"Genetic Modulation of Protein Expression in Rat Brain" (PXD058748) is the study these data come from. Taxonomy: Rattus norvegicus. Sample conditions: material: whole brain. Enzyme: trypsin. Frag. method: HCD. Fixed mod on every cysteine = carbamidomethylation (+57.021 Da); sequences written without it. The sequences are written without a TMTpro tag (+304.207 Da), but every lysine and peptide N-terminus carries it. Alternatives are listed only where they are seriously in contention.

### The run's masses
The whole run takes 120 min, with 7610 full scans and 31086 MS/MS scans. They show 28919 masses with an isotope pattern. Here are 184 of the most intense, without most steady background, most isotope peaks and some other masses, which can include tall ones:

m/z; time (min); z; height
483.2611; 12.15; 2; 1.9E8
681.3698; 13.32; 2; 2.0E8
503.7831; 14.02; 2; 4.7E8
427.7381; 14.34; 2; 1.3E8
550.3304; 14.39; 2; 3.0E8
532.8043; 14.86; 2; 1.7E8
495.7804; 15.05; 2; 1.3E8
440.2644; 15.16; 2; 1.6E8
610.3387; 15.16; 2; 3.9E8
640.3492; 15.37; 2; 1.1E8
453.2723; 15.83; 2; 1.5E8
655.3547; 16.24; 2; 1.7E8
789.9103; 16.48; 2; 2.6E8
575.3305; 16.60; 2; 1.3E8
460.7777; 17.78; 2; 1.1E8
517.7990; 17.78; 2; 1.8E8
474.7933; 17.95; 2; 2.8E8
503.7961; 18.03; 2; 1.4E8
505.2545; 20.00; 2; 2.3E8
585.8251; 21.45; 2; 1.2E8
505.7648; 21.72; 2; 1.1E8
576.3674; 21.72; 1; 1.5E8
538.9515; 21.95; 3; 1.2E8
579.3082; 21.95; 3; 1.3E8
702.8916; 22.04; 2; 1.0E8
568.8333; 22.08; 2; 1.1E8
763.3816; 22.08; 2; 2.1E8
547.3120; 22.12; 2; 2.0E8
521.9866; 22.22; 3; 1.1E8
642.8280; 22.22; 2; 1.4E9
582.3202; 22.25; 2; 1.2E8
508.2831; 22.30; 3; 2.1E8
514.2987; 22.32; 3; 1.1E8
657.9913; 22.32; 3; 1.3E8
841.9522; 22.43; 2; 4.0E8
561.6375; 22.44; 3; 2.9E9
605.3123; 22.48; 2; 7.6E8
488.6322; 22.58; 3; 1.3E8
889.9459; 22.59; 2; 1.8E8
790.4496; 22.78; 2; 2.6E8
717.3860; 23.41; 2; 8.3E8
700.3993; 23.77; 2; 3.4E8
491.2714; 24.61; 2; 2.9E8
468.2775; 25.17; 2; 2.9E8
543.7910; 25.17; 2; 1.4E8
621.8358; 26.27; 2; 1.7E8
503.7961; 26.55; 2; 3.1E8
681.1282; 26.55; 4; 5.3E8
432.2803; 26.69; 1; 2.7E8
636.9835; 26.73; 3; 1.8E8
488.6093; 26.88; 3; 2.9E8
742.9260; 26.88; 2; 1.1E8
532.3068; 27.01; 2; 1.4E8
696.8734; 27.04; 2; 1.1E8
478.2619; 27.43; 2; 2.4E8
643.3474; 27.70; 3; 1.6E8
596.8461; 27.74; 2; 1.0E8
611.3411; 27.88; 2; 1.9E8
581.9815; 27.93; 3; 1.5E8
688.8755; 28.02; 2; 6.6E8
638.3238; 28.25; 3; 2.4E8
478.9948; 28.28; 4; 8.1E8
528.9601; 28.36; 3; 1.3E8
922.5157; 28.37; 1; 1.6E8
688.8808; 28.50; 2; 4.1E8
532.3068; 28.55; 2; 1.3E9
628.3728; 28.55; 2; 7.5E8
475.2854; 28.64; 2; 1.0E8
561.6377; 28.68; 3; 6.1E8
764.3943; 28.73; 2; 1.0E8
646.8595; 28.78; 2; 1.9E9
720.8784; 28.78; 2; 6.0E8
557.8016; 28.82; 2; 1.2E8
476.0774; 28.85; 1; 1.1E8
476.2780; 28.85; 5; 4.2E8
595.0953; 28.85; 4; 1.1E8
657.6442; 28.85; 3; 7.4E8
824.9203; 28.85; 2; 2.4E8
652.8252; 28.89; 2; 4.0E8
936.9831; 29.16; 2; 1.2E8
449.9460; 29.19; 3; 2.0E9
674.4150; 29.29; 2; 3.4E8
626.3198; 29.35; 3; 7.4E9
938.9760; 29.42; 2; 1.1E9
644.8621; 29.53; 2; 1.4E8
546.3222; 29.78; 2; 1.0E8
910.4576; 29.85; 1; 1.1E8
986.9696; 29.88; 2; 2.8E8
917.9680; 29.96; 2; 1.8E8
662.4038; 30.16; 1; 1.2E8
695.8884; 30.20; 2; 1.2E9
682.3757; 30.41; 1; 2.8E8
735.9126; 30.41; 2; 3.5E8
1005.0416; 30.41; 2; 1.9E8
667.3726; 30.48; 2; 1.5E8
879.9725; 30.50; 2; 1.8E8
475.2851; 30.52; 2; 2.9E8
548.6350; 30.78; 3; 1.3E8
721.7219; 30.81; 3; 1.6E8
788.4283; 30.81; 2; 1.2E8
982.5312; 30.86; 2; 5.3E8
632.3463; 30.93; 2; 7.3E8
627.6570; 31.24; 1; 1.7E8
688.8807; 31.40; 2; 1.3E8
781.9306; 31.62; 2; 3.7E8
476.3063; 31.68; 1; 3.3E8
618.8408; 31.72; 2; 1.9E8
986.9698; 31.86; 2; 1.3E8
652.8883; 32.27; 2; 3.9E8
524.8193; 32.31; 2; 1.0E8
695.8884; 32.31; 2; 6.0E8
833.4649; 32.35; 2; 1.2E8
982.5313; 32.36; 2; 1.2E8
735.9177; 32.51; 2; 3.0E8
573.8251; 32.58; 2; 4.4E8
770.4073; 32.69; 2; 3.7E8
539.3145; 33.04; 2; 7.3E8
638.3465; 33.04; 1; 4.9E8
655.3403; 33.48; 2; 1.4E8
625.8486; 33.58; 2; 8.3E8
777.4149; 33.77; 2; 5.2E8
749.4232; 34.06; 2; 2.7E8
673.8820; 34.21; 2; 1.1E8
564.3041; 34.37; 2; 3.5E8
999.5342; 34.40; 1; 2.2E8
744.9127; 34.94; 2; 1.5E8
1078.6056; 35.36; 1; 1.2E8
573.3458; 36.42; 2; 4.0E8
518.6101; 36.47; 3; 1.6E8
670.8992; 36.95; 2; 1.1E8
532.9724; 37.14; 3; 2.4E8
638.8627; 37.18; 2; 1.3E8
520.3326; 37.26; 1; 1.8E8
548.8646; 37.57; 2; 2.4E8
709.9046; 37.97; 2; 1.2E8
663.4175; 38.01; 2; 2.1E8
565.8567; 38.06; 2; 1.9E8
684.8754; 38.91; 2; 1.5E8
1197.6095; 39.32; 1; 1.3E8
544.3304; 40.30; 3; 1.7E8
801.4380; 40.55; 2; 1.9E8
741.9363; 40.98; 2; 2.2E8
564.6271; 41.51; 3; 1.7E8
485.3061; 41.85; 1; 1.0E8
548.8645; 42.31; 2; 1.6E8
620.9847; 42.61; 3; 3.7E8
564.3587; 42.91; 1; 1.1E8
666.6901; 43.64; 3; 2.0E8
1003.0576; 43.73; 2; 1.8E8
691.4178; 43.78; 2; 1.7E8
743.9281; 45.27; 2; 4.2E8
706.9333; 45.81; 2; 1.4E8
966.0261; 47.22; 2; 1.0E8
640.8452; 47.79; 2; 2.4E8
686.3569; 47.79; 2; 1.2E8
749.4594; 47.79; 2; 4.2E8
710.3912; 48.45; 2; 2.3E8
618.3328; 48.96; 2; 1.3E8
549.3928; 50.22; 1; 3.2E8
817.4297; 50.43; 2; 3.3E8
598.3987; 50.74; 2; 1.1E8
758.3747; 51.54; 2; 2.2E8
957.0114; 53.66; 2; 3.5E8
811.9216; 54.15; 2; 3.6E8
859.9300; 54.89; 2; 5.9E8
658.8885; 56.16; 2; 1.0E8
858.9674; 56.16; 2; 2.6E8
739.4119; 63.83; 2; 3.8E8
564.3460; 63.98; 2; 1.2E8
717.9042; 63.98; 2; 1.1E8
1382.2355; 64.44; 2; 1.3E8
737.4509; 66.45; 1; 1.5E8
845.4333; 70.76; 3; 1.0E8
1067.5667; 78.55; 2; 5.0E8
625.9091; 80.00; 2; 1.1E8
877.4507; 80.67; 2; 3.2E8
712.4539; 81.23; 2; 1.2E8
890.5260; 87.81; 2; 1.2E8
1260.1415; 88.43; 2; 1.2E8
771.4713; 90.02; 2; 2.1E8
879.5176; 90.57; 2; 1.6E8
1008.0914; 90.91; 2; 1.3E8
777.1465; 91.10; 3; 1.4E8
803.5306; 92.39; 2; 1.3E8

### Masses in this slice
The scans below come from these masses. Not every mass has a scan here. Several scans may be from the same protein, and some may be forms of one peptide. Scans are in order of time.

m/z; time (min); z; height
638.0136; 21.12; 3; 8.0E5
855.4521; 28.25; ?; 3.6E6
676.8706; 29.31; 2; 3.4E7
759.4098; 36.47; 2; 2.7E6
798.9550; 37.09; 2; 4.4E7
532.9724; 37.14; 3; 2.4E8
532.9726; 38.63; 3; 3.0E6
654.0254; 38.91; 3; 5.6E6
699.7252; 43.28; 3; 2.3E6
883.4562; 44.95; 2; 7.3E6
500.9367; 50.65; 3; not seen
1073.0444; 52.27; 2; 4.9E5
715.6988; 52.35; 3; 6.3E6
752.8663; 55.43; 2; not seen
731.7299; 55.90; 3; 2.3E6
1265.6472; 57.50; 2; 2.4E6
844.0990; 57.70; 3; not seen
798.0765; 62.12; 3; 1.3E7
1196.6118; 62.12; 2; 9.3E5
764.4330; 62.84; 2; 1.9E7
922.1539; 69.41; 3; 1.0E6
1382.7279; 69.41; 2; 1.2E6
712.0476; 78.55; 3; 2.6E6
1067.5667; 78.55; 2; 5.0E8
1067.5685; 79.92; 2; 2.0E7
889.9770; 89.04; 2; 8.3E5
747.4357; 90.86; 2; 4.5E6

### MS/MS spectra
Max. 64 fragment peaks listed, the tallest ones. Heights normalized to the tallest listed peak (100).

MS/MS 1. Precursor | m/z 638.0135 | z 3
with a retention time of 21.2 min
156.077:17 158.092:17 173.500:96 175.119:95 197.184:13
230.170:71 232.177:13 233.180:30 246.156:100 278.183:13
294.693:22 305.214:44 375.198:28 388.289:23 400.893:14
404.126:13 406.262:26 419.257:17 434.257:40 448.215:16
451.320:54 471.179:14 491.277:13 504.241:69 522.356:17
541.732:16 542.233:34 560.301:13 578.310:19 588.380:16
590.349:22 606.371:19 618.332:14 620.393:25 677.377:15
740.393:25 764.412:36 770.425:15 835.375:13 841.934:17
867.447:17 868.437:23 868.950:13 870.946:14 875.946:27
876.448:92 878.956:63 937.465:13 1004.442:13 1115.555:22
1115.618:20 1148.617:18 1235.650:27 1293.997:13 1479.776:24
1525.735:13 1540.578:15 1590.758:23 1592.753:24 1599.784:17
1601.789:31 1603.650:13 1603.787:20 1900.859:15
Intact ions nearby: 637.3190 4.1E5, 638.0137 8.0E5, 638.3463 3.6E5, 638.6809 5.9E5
Potential peptides:
1. EGSVSPKDEEAR | 99%
From: Thioredoxin-related transmembrane protein 4 (Tmx4, G3V912)
Fragment annotation: 175.119 = y1, 246.156 = y2, 375.198 = y3, 504.241 = y4, 1148.617 = y7, 1235.650 = y8, 618.332 = y8++, 434.257 = b1, 491.277 = b2, 578.310 = b3, 677.377 = b4, 764.412 = b5, 158.092 = y1-NH3, 560.301 = b3-H2O, 406.262 = a1, 305.214 = cleaved tag

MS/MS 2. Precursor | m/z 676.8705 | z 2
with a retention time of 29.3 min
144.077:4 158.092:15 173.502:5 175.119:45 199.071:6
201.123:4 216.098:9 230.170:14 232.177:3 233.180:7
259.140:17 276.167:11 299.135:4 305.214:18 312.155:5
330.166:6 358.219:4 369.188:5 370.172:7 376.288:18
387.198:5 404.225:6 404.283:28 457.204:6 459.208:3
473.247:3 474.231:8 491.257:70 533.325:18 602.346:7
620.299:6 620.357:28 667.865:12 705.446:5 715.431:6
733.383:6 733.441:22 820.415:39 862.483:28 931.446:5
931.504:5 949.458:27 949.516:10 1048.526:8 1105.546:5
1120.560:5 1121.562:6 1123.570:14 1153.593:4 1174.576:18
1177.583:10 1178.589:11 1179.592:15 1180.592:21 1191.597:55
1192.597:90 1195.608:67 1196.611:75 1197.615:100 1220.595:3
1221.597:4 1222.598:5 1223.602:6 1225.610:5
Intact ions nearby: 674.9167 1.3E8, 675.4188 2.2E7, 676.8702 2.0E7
Potential peptides:
1. VESLESQTR | 99%
From: C-Jun-amino-terminal kinase-interacting protein 4 (Spag9, A0A0G2K6E8)
Fragment annotation: 175.119 = y1, 276.167 = y2, 404.225 = y3, 491.257 = y4, 620.299 = y5, 733.383 = y6, 820.415 = y7, 949.458 = y8, 404.283 = b1, 533.325 = b2, 620.357 = b3, 733.441 = b4, 862.483 = b5, 949.516 = b6, 158.092 = y1-NH3, 259.140 = y2-NH3, 387.198 = y3-NH3, 473.247 = y4-H2O, 474.231 = y4-NH3, 931.446 = y8-H2O, 602.346 = b3-H2O, 715.431 = b4-H2O, 931.504 = b6-H2O, 376.288 = a1, 705.446 = a4, 667.865 = prec-H2O++, 201.123 = int(SL), 216.098 = int(SQ), 312.155 = int(ESL-H2O), 330.166 = int(ESL), 459.208 = int(ESLE), 305.214 = cleaved tag

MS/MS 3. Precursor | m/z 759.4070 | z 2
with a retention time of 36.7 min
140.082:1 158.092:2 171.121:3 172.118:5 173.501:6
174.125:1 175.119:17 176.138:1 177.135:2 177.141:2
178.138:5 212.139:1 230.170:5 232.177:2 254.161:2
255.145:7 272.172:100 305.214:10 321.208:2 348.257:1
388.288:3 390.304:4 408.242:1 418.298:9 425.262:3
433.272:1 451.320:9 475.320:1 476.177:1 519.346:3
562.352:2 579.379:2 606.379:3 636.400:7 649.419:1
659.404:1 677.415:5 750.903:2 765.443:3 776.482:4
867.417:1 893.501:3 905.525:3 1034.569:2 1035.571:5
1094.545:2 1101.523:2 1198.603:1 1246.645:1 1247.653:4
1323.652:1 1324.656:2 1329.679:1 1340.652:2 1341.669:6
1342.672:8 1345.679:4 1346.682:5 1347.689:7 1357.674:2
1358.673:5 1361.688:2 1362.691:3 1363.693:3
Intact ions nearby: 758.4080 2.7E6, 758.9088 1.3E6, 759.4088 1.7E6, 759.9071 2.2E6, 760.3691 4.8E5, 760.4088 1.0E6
Potential peptides:
1. ITSAVEEPDPR | 99%
From: Dopamine beta-hydroxylase (Dbh, Q05754)
Fragment annotation: 175.119 = y1, 272.172 = y2, 418.298 = b1, 519.346 = b2, 606.379 = b3, 677.415 = b4, 776.482 = b5, 905.525 = b6, 1034.569 = b7, 1246.645 = b9, 158.092 = y1-NH3, 254.161 = y2-H2O, 255.145 = y2-NH3, 659.404 = b4-H2O, 390.304 = a1, 649.419 = a4, 750.903 = prec-NH3++, 305.214 = cleaved tag

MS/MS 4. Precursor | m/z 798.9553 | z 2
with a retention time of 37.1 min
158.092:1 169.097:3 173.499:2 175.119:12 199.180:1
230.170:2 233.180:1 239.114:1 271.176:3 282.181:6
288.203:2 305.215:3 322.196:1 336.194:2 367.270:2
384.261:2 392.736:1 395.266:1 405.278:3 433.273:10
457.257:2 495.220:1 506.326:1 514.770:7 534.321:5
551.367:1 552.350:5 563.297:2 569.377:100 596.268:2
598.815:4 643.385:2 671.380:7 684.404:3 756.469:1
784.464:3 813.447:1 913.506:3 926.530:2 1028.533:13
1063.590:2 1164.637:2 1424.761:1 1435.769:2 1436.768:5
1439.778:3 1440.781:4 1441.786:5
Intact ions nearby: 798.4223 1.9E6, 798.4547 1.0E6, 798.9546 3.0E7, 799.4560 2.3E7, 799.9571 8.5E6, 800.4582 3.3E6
Potential peptides:
1. QTHIEDPALIR | 99%
From: NADH dehydrogenase [ubiquinone] 1 beta subcomplex subunit 4 (Ndufb4, A0A8I5ZPY8)
Fragment annotation: 175.119 = y1, 288.203 = y2, 569.377 = y5, 684.404 = y6, 813.447 = y7, 926.530 = y8, 1063.590 = y9, 1164.637 = y10, 433.273 = b1, 534.321 = b2, 671.380 = b3, 784.464 = b4, 913.506 = b5, 457.257 = b5++, 1028.533 = b6, 514.770 = b6++, 563.297 = b7++, 598.815 = b8++, 158.092 = y1-NH3, 271.176 = y2-NH3, 384.261 = y3-NH3, 552.350 = y5-NH3, 405.278 = a1, 506.326 = a2, 643.385 = a3, 756.469 = a4, 169.097 = int(PA), 239.114 = int(TH), 282.181 = int(PAL), 395.266 = int(PALI), 495.220 = int(HIED), 305.215 = cleaved tag

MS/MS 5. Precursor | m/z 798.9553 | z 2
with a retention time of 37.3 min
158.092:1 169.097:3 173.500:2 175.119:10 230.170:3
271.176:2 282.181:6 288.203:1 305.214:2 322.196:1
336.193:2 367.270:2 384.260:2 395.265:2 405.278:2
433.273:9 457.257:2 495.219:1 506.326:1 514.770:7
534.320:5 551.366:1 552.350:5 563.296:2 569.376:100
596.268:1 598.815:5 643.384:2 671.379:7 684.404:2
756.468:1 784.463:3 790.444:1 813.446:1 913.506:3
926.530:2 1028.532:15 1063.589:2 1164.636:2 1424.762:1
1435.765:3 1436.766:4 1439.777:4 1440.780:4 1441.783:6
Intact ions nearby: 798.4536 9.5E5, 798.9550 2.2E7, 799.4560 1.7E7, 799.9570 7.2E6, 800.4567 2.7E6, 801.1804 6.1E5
Same precursor as scan 4 and at about the same time. The peaks in common include scan 4's y1, y2, y5, y6, y7, y8, y9 and y10.
Potential peptides:
1. QTHIEDPALIR | 99%
From: NADH dehydrogenase [ubiquinone] 1 beta subcomplex subunit 4 (Ndufb4, A0A8I5ZPY8)
Fragment annotation: 175.119 = y1, 288.203 = y2, 569.376 = y5, 684.404 = y6, 813.446 = y7, 926.530 = y8, 1063.589 = y9, 1164.636 = y10, 433.273 = b1, 534.320 = b2, 671.379 = b3, 784.463 = b4, 913.506 = b5, 457.257 = b5++, 1028.532 = b6, 514.770 = b6++, 563.296 = b7++, 598.815 = b8++, 158.092 = y1-NH3, 271.176 = y2-NH3, 384.260 = y3-NH3, 552.350 = y5-NH3, 405.278 = a1, 506.326 = a2, 643.384 = a3, 756.468 = a4, 790.444 = prec-NH3++, 169.097 = int(PA), 282.181 = int(PAL), 395.265 = int(PALI), 495.219 = int(HIED), 305.214 = cleaved tag

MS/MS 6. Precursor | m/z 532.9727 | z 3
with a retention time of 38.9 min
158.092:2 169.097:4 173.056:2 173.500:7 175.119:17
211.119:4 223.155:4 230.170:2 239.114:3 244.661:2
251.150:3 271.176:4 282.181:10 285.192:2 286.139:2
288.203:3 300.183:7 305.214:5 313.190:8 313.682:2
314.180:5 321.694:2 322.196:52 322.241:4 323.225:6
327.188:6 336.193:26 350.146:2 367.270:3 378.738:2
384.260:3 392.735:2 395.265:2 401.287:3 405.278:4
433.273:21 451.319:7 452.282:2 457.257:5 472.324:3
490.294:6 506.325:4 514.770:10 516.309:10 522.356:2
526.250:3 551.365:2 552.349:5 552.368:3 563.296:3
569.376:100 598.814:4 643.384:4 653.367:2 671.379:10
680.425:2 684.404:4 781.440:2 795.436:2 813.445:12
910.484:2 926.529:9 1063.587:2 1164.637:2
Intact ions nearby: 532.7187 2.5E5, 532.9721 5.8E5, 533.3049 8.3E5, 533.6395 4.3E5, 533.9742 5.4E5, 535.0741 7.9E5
Same neutral mass as scan 4, in a different charge state, but 2 min later. The peaks in common include scan 4's y1, y2, y5, y6, y7, y8, y9 and y10.
Potential peptides:
1. QTHIEDPALIR | 99%
From: NADH dehydrogenase [ubiquinone] 1 beta subcomplex subunit 4 (Ndufb4, A0A8I5ZPY8)
Fragment annotation: 175.119 = y1, 288.203 = y2, 401.287 = y3, 472.324 = y4, 569.376 = y5, 285.192 = y5++, 684.404 = y6, 813.445 = y7, 926.529 = y8, 1063.587 = y9, 1164.637 = y10, 433.273 = b1, 671.379 = b3, 336.193 = b3++, 392.735 = b4++, 457.257 = b5++, 514.770 = b6++, 563.296 = b7++, 598.814 = b8++, 158.092 = y1-NH3, 271.176 = y2-NH3, 384.260 = y3-NH3, 552.349 = y5-NH3, 795.436 = y7-H2O, 516.309 = b2-H2O, 653.367 = b3-H2O, 327.188 = b3-H2O++, 405.278 = a1, 506.325 = a2, 643.384 = a3, 169.097 = int(PA), 211.119 = int(TH-CO), 223.155 = int(HI-CO), 239.114 = int(TH), 251.150 = int(HI), 282.181 = int(PAL), 395.265 = int(PALI), 305.214 = cleaved tag

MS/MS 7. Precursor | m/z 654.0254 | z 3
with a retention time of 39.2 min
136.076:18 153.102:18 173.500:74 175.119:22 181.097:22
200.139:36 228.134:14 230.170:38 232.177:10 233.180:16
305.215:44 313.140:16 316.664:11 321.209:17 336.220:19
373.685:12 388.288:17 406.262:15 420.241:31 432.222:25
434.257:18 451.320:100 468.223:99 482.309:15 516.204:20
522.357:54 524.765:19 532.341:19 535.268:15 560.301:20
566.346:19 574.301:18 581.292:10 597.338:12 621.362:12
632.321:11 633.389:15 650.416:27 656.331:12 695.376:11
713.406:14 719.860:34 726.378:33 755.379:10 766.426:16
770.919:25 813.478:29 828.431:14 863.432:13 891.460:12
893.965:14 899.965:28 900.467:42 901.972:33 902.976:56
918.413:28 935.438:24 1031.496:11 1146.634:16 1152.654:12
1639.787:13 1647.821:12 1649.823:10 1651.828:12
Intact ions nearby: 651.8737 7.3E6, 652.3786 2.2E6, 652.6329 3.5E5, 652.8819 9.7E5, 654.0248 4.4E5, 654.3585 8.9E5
Potential peptides:
1. DDREDLVYQAK | 99%
From: 14-3-3 protein epsilon (Ywhae, P62260)
Fragment annotation: 451.320 = y1, 522.357 = y2, 650.416 = y3, 813.478 = y4, 713.406 = y9++, 770.919 = y10++, 420.241 = b1, 535.268 = b2, 935.438 = b5, 468.223 = b5++, 524.765 = b6++, 574.301 = b7++, 719.860 = b9++, 755.379 = b10++, 633.389 = y3-NH3, 918.413 = b5-NH3, 1031.496 = b6-NH3, 516.204 = int(DRED), 136.076 = imm(Y), 305.215 = cleaved tag

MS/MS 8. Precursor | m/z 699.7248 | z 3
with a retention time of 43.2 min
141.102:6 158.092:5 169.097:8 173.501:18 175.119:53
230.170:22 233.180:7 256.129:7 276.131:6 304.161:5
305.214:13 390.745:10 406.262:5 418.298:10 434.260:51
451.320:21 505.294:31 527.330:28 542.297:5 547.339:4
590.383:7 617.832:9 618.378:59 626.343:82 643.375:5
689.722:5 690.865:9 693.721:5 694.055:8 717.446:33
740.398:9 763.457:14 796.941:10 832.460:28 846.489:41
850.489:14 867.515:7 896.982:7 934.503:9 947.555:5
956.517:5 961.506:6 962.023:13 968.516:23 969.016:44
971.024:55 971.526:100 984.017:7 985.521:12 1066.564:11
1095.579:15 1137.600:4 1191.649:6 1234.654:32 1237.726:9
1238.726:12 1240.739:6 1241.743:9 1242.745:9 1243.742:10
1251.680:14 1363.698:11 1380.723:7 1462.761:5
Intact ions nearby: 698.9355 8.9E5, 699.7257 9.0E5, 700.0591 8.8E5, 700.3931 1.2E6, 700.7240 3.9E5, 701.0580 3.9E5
Potential peptides:
1. EALVEPASESPRPALAR | 99%
From: Na(+)/H(+) exchange regulatory cofactor NHE-RF1 (Nherf1, Q9JJ19)
Fragment annotation: 175.119 = y1, 527.330 = y5, 390.745 = y7++, 867.515 = y8, 542.297 = y10++, 1251.680 = y12, 626.343 = y12++, 1380.723 = y13, 690.865 = y13++, 740.398 = y14++, 796.941 = y15++, 832.460 = y16++, 434.260 = b1, 505.294 = b2, 618.378 = b3, 717.446 = b4, 846.489 = b5, 962.023 = b16++, 158.092 = y1-NH3, 763.457 = y7-NH3, 850.489 = y8-NH3, 1066.564 = y10-NH3, 1137.600 = y11-NH3, 1234.654 = y12-NH3, 617.832 = y12-NH3++, 1363.698 = y13-NH3, 1462.761 = y14-NH3, 406.262 = a1, 590.383 = a3, 693.721 = prec-H2O+++, 694.055 = prec-NH3+++, 141.102 = int(PA-CO), 169.097 = int(PA), 256.129 = int(PAS), 305.214 = cleaved tag

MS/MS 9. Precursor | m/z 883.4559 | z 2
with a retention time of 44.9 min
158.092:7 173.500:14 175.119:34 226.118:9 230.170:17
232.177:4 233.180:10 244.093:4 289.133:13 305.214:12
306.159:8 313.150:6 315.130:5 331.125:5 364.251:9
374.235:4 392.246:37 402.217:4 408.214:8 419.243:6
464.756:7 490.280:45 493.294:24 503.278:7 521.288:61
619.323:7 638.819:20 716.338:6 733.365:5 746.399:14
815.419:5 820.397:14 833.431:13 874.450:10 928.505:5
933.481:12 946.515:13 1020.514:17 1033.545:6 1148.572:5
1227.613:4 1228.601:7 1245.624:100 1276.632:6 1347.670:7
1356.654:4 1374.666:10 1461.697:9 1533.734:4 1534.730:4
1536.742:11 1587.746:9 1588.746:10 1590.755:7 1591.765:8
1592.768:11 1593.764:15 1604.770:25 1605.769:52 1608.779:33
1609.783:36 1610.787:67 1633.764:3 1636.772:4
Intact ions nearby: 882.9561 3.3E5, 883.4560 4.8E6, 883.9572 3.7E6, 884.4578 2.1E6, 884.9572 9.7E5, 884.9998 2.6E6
Potential peptides:
1. SEPQSLSNEALMR | 99%
From: Diablo IAP-binding mitochondrial protein (Diablo, A6J143)
Fragment annotation: 175.119 = y1, 306.159 = y2, 419.243 = y3, 490.280 = y4, 619.323 = y5, 733.365 = y6, 820.397 = y7, 933.481 = y8, 1020.514 = y9, 1148.572 = y10, 1245.624 = y11, 1374.666 = y12, 392.246 = b1, 521.288 = b2, 746.399 = b4, 833.431 = b5, 946.515 = b6, 1033.545 = b7, 1276.632 = b9, 1347.670 = b10, 158.092 = y1-NH3, 289.133 = y2-NH3, 402.217 = y3-NH3, 716.338 = y6-NH3, 1227.613 = y11-H2O, 1228.601 = y11-NH3, 1356.654 = y12-H2O, 503.278 = b2-H2O, 815.419 = b5-H2O, 928.505 = b6-H2O, 364.251 = a1, 493.294 = a2, 874.450 = prec-H2O++, 226.118 = int(PQ), 244.093 = int(NE), 313.150 = int(PQS), 315.130 = int(NEA), 331.125 = int(SNE), 305.214 = cleaved tag

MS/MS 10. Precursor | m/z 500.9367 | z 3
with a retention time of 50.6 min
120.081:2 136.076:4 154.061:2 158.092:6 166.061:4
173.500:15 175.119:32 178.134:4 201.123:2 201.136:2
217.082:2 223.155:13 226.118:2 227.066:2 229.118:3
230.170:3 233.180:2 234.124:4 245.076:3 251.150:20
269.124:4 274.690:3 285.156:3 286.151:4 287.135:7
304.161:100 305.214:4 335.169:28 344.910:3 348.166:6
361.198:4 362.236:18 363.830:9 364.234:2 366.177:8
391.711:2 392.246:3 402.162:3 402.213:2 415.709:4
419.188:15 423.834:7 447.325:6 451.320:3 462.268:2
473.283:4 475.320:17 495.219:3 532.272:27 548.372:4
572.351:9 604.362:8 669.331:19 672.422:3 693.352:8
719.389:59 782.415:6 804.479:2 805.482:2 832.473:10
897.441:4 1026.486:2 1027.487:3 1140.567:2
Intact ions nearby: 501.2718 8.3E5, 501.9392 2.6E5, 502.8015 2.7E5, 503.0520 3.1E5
Potential peptides:
1. GLEDLHLDER | 99%
From: Serine/threonine-protein kinase SMG1 (Smg1, A0A8I6GK52)
Fragment annotation: 175.119 = y1, 304.161 = y2, 419.188 = y3, 532.272 = y4, 669.331 = y5, 335.169 = y5++, 782.415 = y6, 391.711 = y6++, 897.441 = y7, 1026.486 = y8, 362.236 = b1, 475.320 = b2, 604.362 = b3, 719.389 = b4, 832.473 = b5, 158.092 = y1-NH3, 286.151 = y2-H2O, 287.135 = y2-NH3, 402.162 = y3-NH3, 447.325 = a2, 804.479 = a5, 201.123 = int(DL-CO), 217.082 = int(ED-CO), 223.155 = int(LH-CO), 227.066 = int(ED-H2O), 229.118 = int(DL), 245.076 = int(ED), 251.150 = int(LH), 364.234 = int(LHL), 366.177 = int(DLH), 495.219 = int(EDLH), 305.214 = cleaved tag

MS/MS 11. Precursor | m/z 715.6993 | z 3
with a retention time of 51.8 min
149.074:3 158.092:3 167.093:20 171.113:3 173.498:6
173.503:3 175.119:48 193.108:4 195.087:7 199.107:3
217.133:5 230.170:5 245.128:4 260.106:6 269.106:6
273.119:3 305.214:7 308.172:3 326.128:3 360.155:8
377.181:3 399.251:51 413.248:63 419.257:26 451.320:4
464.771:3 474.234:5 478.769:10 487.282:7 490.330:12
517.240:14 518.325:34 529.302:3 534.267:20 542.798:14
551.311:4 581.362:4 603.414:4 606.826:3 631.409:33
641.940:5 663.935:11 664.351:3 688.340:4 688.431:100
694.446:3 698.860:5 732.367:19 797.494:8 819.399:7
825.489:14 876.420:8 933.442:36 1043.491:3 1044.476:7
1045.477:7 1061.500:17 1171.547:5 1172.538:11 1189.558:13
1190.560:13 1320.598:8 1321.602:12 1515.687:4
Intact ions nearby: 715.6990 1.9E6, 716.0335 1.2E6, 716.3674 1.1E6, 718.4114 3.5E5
Potential peptides:
1. NVLGHMQQGGSPTPFDR | 99%
From: a variant or close relative of ATP-dependent 6-phosphofructokinase, muscle type (Pfkm, P47858)
Fragment annotation: 175.119 = y1, 534.267 = y4, 732.367 = y6, 819.399 = y7, 876.420 = y8, 933.442 = y9, 1061.500 = y10, 1189.558 = y11, 1320.598 = y12, 419.257 = b1, 518.325 = b2, 631.409 = b3, 688.431 = b4, 825.489 = b5, 413.248 = b5++, 478.769 = b6++, 542.798 = b7++, 606.826 = b8++, 158.092 = y1-NH3, 273.119 = y2-NH3, 517.240 = y4-NH3, 1043.491 = y10-H2O, 1044.476 = y10-NH3, 1171.547 = y11-H2O, 1172.538 = y11-NH3, 490.330 = a2, 603.414 = a3, 797.494 = a5, 167.093 = int(GH-CO), 171.113 = int(LG), 195.087 = int(GH), 199.107 = int(PT), 217.133 = int(PF-CO), 245.128 = int(PF), 260.106 = int(MQ), 269.106 = int(HM), 308.172 = int(LGH), 326.128 = int(GHM), 360.155 = int(PFD), 305.214 = cleaved tag, 1045.477 = y10-NH3 iso1, 1190.560 = y11 iso1, 1321.602 = y12 iso1

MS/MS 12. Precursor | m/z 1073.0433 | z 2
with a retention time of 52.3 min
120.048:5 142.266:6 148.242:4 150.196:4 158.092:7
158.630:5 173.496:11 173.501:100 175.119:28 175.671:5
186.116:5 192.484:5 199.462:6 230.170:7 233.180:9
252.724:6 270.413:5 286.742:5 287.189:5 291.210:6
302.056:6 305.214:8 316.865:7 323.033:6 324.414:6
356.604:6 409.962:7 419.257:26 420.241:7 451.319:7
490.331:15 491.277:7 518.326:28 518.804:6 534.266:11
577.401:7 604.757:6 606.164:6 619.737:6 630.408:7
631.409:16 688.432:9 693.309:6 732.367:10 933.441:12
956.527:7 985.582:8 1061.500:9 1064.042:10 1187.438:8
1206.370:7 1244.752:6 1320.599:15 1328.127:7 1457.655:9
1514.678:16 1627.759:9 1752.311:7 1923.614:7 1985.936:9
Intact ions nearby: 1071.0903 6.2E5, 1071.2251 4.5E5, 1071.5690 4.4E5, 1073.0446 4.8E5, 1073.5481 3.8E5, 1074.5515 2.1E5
The same neutral mass as scan 11, at another charge. Shared peaks include scan 11's b3, b4, y1, y4, y6, y9, y10 and y12.
Potential peptides:
1. NVLGHMQQGGSPTPFDR | 99%
From: a variant or close relative of ATP-dependent 6-phosphofructokinase, muscle type (Pfkm, P47858)
Fragment annotation: 175.119 = y1, 534.266 = y4, 732.367 = y6, 933.441 = y9, 1061.500 = y10, 1320.599 = y12, 1457.655 = y13, 1514.678 = y14, 1627.759 = y15, 419.257 = b1, 518.326 = b2, 631.409 = b3, 688.432 = b4, 956.527 = b6, 158.092 = y1-NH3, 490.331 = a2, 1064.042 = prec-H2O++, 305.214 = cleaved tag

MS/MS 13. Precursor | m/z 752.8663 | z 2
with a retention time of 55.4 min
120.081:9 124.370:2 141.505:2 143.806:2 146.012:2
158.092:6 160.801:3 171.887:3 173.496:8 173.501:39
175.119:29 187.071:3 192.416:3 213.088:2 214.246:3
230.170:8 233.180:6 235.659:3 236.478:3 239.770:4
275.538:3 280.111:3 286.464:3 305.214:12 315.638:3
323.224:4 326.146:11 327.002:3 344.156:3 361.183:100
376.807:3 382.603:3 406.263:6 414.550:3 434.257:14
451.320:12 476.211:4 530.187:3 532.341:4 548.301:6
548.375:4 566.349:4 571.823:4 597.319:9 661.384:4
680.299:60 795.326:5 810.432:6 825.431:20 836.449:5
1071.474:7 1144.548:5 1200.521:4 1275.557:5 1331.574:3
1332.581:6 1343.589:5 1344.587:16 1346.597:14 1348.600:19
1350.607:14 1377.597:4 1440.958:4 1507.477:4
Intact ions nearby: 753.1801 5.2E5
Potential peptides:
1. EYLDFGDGER | 99%
From: Sine oculis-binding protein homolog (Sobp, A7XYI6)
Fragment annotation: 175.119 = y1, 361.183 = y3, 476.211 = y4, 680.299 = y6, 795.326 = y7, 1071.474 = y9, 434.257 = b1, 597.319 = b2, 825.431 = b4, 1144.548 = b7, 158.092 = y1-NH3, 344.156 = y3-NH3, 406.263 = a1, 187.071 = int(GE), 120.081 = imm(F), 305.214 = cleaved tag

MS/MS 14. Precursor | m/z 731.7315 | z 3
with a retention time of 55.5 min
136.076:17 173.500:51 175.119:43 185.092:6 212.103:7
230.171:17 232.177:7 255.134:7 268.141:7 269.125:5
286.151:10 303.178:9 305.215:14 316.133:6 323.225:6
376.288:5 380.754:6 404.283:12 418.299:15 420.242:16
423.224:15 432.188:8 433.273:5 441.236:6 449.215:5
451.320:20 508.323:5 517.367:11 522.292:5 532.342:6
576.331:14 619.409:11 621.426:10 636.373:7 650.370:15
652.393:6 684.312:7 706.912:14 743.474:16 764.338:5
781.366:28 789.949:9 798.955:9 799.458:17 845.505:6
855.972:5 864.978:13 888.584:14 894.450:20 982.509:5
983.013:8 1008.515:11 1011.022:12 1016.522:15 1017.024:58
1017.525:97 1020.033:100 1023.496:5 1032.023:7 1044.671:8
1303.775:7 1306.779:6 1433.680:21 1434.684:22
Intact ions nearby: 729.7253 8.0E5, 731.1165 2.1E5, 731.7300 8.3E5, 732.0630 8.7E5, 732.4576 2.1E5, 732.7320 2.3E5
Potential peptides:
1. VLSRPNAQELPSMYQR | 99%
From: Prohibitin-2 (Phb2, Q5XIH7)
Fragment annotation: 175.119 = y1, 303.178 = y2, 684.312 = y5, 781.366 = y6, 894.450 = y7, 1023.496 = y8, 1433.680 = y12, 404.283 = b1, 517.367 = b2, 380.754 = b4++, 650.370 = b9++, 706.912 = b10++, 798.955 = b12++, 286.151 = y2-NH3, 449.215 = y3-NH3, 764.338 = y6-NH3, 743.474 = b4-NH3, 789.949 = b12-H2O++, 376.288 = a1, 316.133 = int(PSM), 136.076 = imm(Y), 305.215 = cleaved tag, 799.458 = b12++ iso1, 1434.684 = y12 iso1

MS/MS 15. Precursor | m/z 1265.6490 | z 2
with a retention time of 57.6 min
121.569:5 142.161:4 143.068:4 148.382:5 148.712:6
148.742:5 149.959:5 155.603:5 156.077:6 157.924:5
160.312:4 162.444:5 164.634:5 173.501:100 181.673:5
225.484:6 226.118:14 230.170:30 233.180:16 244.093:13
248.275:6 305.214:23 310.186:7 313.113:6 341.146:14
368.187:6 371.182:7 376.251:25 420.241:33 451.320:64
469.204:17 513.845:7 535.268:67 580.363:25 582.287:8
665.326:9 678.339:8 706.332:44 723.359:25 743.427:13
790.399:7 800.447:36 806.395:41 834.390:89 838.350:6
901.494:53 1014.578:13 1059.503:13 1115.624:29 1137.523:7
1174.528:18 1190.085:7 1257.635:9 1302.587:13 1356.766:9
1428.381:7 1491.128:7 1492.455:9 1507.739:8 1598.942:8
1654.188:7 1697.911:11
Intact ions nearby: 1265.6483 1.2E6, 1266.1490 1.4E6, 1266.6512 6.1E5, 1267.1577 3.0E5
Potential peptides:
1. DDGNQPQDQITITGYEK | 99%
From: Vigilin (Hdlbp, Q9Z1A6)
Fragment annotation: 451.320 = y1, 580.363 = y2, 743.427 = y3, 800.447 = y4, 901.494 = y5, 1014.578 = y6, 1115.624 = y7, 1356.766 = y9, 420.241 = b1, 535.268 = b2, 706.332 = b4, 834.390 = b5, 1059.503 = b7, 1174.528 = b8, 1302.587 = b9, 678.339 = a4, 806.395 = a5, 226.118 = int(QP), 244.093 = int(QD), 341.146 = int(PQD), 469.204 = int(QPQD), 582.287 = int(PQDQI), 305.214 = cleaved tag

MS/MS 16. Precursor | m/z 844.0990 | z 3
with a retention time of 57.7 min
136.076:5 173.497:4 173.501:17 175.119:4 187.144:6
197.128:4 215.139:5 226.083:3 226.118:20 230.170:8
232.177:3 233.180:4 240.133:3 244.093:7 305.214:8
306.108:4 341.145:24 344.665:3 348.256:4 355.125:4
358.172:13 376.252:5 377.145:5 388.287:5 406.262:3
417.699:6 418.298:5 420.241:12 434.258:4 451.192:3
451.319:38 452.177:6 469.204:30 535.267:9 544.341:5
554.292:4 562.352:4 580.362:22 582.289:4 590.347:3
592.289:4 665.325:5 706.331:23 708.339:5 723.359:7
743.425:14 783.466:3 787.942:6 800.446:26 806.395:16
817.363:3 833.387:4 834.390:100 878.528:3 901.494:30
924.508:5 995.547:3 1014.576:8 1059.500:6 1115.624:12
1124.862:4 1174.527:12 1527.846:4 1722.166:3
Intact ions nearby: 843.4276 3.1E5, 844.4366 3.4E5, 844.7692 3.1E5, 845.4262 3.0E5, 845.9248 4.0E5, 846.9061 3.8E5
The same neutral mass as scan 15, in a different charge state and at about the same time. Shared peaks include scan 15's b8, y1, y2, y3, y4, y5, y6 and y7.
Potential peptides:
1. DDGNQPQDQITITGYEK | 99%
From: Vigilin (Hdlbp, Q9Z1A6)
Fragment annotation: 451.319 = y1, 580.362 = y2, 743.425 = y3, 800.446 = y4, 901.494 = y5, 1014.576 = y6, 1115.624 = y7, 420.241 = b1, 535.267 = b2, 592.289 = b3, 706.331 = b4, 834.390 = b5, 1059.500 = b7, 1174.527 = b8, 562.352 = y2-H2O, 817.363 = b5-NH3, 806.395 = a5, 187.144 = int(IT-CO), 197.128 = int(IT-H2O), 215.139 = int(IT), 226.118 = int(QP), 244.093 = int(QD), 341.145 = int(PQD), 469.204 = int(QPQD), 582.289 = int(PQDQI), 136.076 = imm(Y), 305.214 = cleaved tag

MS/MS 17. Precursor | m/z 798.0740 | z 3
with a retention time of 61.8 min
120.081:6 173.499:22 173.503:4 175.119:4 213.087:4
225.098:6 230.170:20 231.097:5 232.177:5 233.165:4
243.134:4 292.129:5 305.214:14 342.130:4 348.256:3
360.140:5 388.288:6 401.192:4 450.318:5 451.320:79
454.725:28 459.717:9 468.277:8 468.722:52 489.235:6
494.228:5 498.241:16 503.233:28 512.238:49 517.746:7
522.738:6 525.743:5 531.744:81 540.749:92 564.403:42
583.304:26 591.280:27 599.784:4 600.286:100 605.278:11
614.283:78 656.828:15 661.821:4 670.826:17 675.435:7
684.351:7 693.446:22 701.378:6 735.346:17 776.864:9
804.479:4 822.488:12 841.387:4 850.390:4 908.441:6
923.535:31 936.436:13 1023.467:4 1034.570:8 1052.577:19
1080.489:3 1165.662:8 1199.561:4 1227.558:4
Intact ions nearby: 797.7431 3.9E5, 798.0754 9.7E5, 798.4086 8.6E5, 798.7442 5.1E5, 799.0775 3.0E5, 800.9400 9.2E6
Potential peptides:
1. YDTDHSGFIETEELK | 99%
From: Calbindin (Calb1, P07171)
Fragment annotation: 451.320 = y1, 564.403 = y2, 693.446 = y3, 822.488 = y4, 923.535 = y5, 1052.577 = y6, 1165.662 = y7, 468.277 = b1, 583.304 = b2, 684.351 = b3, 936.436 = b5, 468.722 = b5++, 1023.467 = b6, 512.238 = b6++, 1080.489 = b7, 540.749 = b7++, 1227.558 = b8, 614.283 = b8++, 670.826 = b9++, 735.346 = b10++, 850.390 = b12++, 675.435 = y3-H2O, 804.479 = y4-H2O, 1034.570 = y6-H2O, 459.717 = b5-H2O++, 503.233 = b6-H2O++, 531.744 = b7-H2O++, 605.278 = b8-H2O++, 661.821 = b9-H2O++, 776.864 = b11-H2O++, 841.387 = b12-H2O++, 908.441 = a5, 1199.561 = a8, 213.087 = int(ET-H2O), 225.098 = int(HS), 231.097 = int(ET), 243.134 = int(IE), 292.129 = int(SGF), 342.130 = int(ETE-H2O), 360.140 = int(ETE), 120.081 = imm(F), 305.214 = cleaved tag

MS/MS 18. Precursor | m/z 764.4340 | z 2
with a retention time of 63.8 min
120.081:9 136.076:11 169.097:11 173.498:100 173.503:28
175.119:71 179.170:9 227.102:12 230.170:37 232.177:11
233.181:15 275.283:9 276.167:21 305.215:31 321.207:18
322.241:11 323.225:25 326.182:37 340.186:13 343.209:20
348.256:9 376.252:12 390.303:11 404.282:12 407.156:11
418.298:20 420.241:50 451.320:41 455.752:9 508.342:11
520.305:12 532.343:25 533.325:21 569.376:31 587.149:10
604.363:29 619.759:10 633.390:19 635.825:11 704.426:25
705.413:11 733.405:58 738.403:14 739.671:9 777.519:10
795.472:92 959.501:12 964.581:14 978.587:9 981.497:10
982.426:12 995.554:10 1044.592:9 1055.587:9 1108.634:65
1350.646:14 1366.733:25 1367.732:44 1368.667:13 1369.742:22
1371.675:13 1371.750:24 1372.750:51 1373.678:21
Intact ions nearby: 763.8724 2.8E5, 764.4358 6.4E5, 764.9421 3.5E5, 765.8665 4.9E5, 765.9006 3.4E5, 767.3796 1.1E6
Potential peptides:
1. DLAEPELLPAR | 90%
From: Zinc finger, HIT-type containing 2 (Znhit2, F7FG21)
Fragment annotation: 175.119 = y1, 343.209 = y3, 569.376 = y5, 795.472 = y7, 995.554 = y9, 1108.634 = y10, 420.241 = b1, 533.325 = b2, 604.363 = b3, 733.405 = b4, 959.501 = b6, 326.182 = y3-NH3, 705.413 = a4, 340.186 = int(PEL), 305.215 = cleaved tag

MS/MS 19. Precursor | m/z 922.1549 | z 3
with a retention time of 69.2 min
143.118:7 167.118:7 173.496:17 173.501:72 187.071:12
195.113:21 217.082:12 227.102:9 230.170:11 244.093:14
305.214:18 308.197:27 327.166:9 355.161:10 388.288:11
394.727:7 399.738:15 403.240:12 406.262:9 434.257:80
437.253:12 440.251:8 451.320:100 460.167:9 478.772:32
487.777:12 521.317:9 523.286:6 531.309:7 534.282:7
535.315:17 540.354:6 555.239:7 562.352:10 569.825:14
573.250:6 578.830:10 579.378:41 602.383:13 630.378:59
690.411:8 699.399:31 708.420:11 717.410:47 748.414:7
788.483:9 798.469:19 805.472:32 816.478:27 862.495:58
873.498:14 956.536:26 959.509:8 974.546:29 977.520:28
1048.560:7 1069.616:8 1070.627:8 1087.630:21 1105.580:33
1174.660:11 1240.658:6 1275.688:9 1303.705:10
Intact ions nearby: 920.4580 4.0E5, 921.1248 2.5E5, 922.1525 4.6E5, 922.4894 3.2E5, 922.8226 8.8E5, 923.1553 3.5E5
Potential peptides:
1. EPVSVGTLSEGEGLGADGPEQK | 99%
From: Splicing factor, arginine/serine-rich 14 (Predicted) (Sugp2, A6KA71)
Fragment annotation: 451.320 = y1, 579.378 = y2, 708.420 = y3, 805.472 = y4, 403.240 = y4++, 862.495 = y5, 977.520 = y6, 1048.560 = y7, 1105.580 = y8, 1275.688 = y10, 434.257 = b1, 531.309 = b2, 630.378 = b3, 717.410 = b4, 816.478 = b5, 873.498 = b6, 974.546 = b7, 1087.630 = b8, 1174.660 = b9, 1303.705 = b10, 562.352 = y2-NH3, 690.411 = y3-H2O, 394.727 = y4-NH3++, 959.509 = y6-H2O, 699.399 = b4-H2O, 798.469 = b5-H2O, 956.536 = b7-H2O, 1069.616 = b8-H2O, 406.262 = a1, 602.383 = a3, 788.483 = a5, 187.071 = int(EG), 217.082 = int(SE), 227.102 = int(PE), 244.093 = int(GEG), 355.161 = int(PEQ), 440.251 = int(PVSVG), 305.214 = cleaved tag, 1070.627 = b8-H2O iso1

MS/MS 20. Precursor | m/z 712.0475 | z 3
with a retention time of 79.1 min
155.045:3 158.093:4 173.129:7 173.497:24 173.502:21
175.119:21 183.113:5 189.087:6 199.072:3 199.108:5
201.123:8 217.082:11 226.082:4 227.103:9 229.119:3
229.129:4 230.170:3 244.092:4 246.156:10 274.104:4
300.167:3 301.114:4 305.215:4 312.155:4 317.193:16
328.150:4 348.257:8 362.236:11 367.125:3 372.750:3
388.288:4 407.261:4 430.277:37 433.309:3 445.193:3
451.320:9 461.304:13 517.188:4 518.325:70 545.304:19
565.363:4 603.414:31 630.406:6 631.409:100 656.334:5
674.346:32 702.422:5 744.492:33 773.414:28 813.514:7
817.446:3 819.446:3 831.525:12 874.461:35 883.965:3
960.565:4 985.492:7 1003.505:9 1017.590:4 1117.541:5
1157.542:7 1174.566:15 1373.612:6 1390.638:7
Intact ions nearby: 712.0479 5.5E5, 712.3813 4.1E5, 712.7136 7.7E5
Potential peptides:
1. GVGIISEGNETVEDIAAR | 99%
From: Sodium/potassium-transporting ATPase subunit alpha-3 (Atp1a3, P06687) (or a close relative)
Fragment annotation: 175.119 = y1, 246.156 = y2, 317.193 = y3, 430.277 = y4, 545.304 = y5, 674.346 = y6, 773.414 = y7, 874.461 = y8, 1003.505 = y9, 1117.541 = y10, 1174.566 = y11, 1390.638 = y13, 362.236 = b1, 461.304 = b2, 518.325 = b3, 631.409 = b4, 744.492 = b5, 831.525 = b6, 960.565 = b7, 1017.590 = b8, 158.093 = y1-NH3, 229.129 = y2-NH3, 300.167 = y3-NH3, 656.334 = y6-H2O, 985.492 = y9-H2O, 1157.542 = y11-NH3, 1373.612 = y13-NH3, 813.514 = b6-H2O, 433.309 = a2, 603.414 = a4, 173.129 = int(IS-CO), 183.113 = int(IS-H2O), 189.087 = int(SE-CO), 199.072 = int(SE-H2O), 201.123 = int(IS), 217.082 = int(SE), 226.082 = int(NE-H2O), 229.119 = int(VE), 244.092 = int(NE), 274.104 = int(SEG), 301.114 = int(EGN), 445.193 = int(TVED), 305.215 = cleaved tag

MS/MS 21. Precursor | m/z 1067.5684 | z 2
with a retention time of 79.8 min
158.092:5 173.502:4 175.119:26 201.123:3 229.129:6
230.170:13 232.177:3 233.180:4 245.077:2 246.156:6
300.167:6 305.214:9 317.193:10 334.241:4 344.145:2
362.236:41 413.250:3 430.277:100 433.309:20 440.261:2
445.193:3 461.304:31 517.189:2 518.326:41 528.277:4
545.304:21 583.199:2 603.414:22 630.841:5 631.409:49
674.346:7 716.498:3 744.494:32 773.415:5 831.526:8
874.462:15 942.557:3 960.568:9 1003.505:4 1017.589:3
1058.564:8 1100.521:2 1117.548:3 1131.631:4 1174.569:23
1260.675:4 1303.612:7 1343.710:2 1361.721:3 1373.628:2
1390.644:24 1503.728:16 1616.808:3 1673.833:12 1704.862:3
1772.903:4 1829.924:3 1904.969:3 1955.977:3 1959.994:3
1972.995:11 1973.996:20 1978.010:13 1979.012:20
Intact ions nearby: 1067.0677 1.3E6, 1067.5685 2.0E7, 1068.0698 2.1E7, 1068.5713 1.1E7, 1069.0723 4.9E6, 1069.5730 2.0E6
Same neutral mass as scan 20, at another charge. Shared peaks include scan 20's y5, y6, y7, y8, y9, y10, y11 and y13.
Potential peptides:
1. GVGIISEGNETVEDIAAR | 99%
From: Sodium/potassium-transporting ATPase subunit alpha-3 (Atp1a3, P06687) (or a close relative)
Fragment annotation: 175.119 = y1, 246.156 = y2, 317.193 = y3, 430.277 = y4, 545.304 = y5, 674.346 = y6, 773.415 = y7, 874.462 = y8, 1003.505 = y9, 1117.548 = y10, 1174.569 = y11, 1303.612 = y12, 1390.644 = y13, 1503.728 = y14, 1616.808 = y15, 1673.833 = y16, 1772.903 = y17, 362.236 = b1, 461.304 = b2, 518.326 = b3, 631.409 = b4, 744.494 = b5, 831.526 = b6, 960.568 = b7, 1017.589 = b8, 1131.631 = b9, 1260.675 = b10, 1361.721 = b11, 1704.862 = b14, 158.092 = y1-NH3, 229.129 = y2-NH3, 300.167 = y3-NH3, 413.250 = y4-NH3, 528.277 = y5-NH3, 1100.521 = y10-NH3, 1373.628 = y13-NH3, 942.557 = b7-H2O, 1343.710 = b11-H2O, 334.241 = a1, 433.309 = a2, 603.414 = a4, 716.498 = a5, 1058.564 = prec-H2O++, 201.123 = int(IS), 245.077 = int(ED), 344.145 = int(VED), 445.193 = int(TVED), 305.214 = cleaved tag

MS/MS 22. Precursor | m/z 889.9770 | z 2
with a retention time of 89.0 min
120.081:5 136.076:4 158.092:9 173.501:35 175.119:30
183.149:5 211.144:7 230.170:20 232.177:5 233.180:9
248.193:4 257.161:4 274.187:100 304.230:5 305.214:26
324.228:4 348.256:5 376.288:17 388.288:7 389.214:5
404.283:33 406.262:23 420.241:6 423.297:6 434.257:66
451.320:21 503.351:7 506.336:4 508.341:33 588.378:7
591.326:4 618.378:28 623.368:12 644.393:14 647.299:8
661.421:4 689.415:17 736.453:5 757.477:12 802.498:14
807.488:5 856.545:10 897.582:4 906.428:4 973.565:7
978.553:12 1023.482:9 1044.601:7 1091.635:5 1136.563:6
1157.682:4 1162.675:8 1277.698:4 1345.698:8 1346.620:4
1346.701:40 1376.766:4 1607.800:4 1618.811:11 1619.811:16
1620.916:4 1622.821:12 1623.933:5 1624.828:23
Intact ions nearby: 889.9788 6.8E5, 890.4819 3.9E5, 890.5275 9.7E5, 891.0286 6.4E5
Potential peptides:
1. EPLIVFEEEDVR | 99%
From: Cadherin 11 (Cdh11, F1MAH6)
Fragment annotation: 175.119 = y1, 274.187 = y2, 389.214 = y3, 647.299 = y5, 1345.698 = y11, 434.257 = b1, 644.393 = b3, 757.477 = b4, 856.545 = b5, 158.092 = y1-NH3, 257.161 = y2-NH3, 406.262 = a1, 324.228 = int(PLI), 423.297 = int(PLIV), 120.081 = imm(F), 305.214 = cleaved tag
Looks chimeric with: VVDALGNAIDGK, 2+, precursor 890.53. Ions: 451.320 = y1, 503.351 = b2, 508.341 = y2, 618.378 = b3, 623.368 = y3, 689.415 = b4, 736.453 = y4, 802.498 = b5, 807.488 = y5, 973.565 = b7, 978.553 = y7, 1044.601 = b8, 1091.635 = y8, 1157.682 = b9, 1162.675 = y9, 1277.698 = y10, 1376.766 = y11

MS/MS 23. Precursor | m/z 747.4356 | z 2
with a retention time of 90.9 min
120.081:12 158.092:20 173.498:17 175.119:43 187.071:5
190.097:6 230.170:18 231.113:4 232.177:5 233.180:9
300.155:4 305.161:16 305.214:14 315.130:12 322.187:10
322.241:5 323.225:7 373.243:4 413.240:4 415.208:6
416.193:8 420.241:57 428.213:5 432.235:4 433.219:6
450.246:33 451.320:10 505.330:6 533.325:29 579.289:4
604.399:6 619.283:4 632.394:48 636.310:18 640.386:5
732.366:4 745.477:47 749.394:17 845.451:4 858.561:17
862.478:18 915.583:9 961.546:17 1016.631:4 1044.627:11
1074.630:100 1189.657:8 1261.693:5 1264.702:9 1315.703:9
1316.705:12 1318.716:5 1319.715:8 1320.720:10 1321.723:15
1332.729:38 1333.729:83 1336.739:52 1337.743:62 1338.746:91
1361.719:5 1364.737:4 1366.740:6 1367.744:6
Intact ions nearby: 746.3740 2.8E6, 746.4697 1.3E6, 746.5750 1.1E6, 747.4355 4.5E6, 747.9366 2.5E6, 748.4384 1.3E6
Potential peptides:
1. DLVLLGEQFR | 99%
From: Guanylate cyclase soluble subunit beta-1 (Gucy1b1, P20595)
Fragment annotation: 175.119 = y1, 322.187 = y2, 450.246 = y3, 579.289 = y4, 636.310 = y5, 749.394 = y6, 862.478 = y7, 961.546 = y8, 1074.630 = y9, 420.241 = b1, 533.325 = b2, 632.394 = b3, 745.477 = b4, 858.561 = b5, 915.583 = b6, 1044.627 = b7, 158.092 = y1-NH3, 305.161 = y2-NH3, 432.235 = y3-H2O, 433.219 = y3-NH3, 619.283 = y5-NH3, 732.366 = y6-NH3, 845.451 = y7-NH3, 505.330 = a2, 604.399 = a3, 1016.631 = a7, 187.071 = int(GE), 300.155 = int(LGE), 315.130 = int(GEQ), 413.240 = int(LLGE), 428.213 = int(LGEQ), 120.081 = imm(F), 305.214 = cleaved tag

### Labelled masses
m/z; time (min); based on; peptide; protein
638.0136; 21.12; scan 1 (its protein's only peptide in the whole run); EGSVSPKDEEAR; Tmx4 (rests on one peptide)
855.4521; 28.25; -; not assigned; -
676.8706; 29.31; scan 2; VESLESQTR; Spag9
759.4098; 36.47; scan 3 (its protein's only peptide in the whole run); ITSAVEEPDPR; Dbh (rests on one peptide)
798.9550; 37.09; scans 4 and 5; QTHIEDPALIR; Ndufb4
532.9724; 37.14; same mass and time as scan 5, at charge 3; QTHIEDPALIR; Ndufb4
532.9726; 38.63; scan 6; QTHIEDPALIR; Ndufb4
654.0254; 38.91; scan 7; DDREDLVYQAK; Ywhae
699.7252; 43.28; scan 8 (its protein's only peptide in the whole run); EALVEPASESPRPALAR; Nherf1 (rests on one peptide)
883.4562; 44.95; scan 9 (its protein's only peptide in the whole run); SEPQSLSNEALMR; Diablo (rests on one peptide)
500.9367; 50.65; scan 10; GLEDLHLDER; Smg1
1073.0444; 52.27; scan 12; NVLGHMQQGGSPTPFDR; a variant or close relative of Pfkm
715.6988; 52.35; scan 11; NVLGHMQQGGSPTPFDR; a variant or close relative of Pfkm
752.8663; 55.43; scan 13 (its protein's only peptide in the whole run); EYLDFGDGER; Sobp (rests on one peptide)
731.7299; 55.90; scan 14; VLSRPNAQELPSMYQR; Phb2
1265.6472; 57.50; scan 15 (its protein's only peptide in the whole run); DDGNQPQDQITITGYEK; Hdlbp (rests on one peptide)
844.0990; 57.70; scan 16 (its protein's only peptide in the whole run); DDGNQPQDQITITGYEK; Hdlbp (rests on one peptide)
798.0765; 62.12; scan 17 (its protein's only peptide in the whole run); YDTDHSGFIETEELK; Calb1 (rests on one peptide)
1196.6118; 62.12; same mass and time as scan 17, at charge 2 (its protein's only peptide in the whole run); YDTDHSGFIETEELK; Calb1 (rests on one peptide)
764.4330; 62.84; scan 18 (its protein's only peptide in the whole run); DLAEPELLPAR; Znhit2 (rests on one peptide)
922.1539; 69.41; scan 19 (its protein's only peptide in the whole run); EPVSVGTLSEGEGLGADGPEQK; Sugp2 (rests on one peptide)
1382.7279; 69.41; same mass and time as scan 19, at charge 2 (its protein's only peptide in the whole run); EPVSVGTLSEGEGLGADGPEQK; Sugp2 (rests on one peptide)
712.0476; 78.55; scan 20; GVGIISEGNETVEDIAAR; Atp1a3 (or a close relative)
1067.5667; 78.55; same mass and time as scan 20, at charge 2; GVGIISEGNETVEDIAAR; Atp1a3 (or a close relative)
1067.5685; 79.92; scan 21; GVGIISEGNETVEDIAAR; Atp1a3 (or a close relative)
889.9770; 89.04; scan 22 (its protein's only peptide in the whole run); EPLIVFEEEDVR; Cdh11 (rests on one peptide)
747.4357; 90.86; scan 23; DLVLLGEQFR; Gucy1b1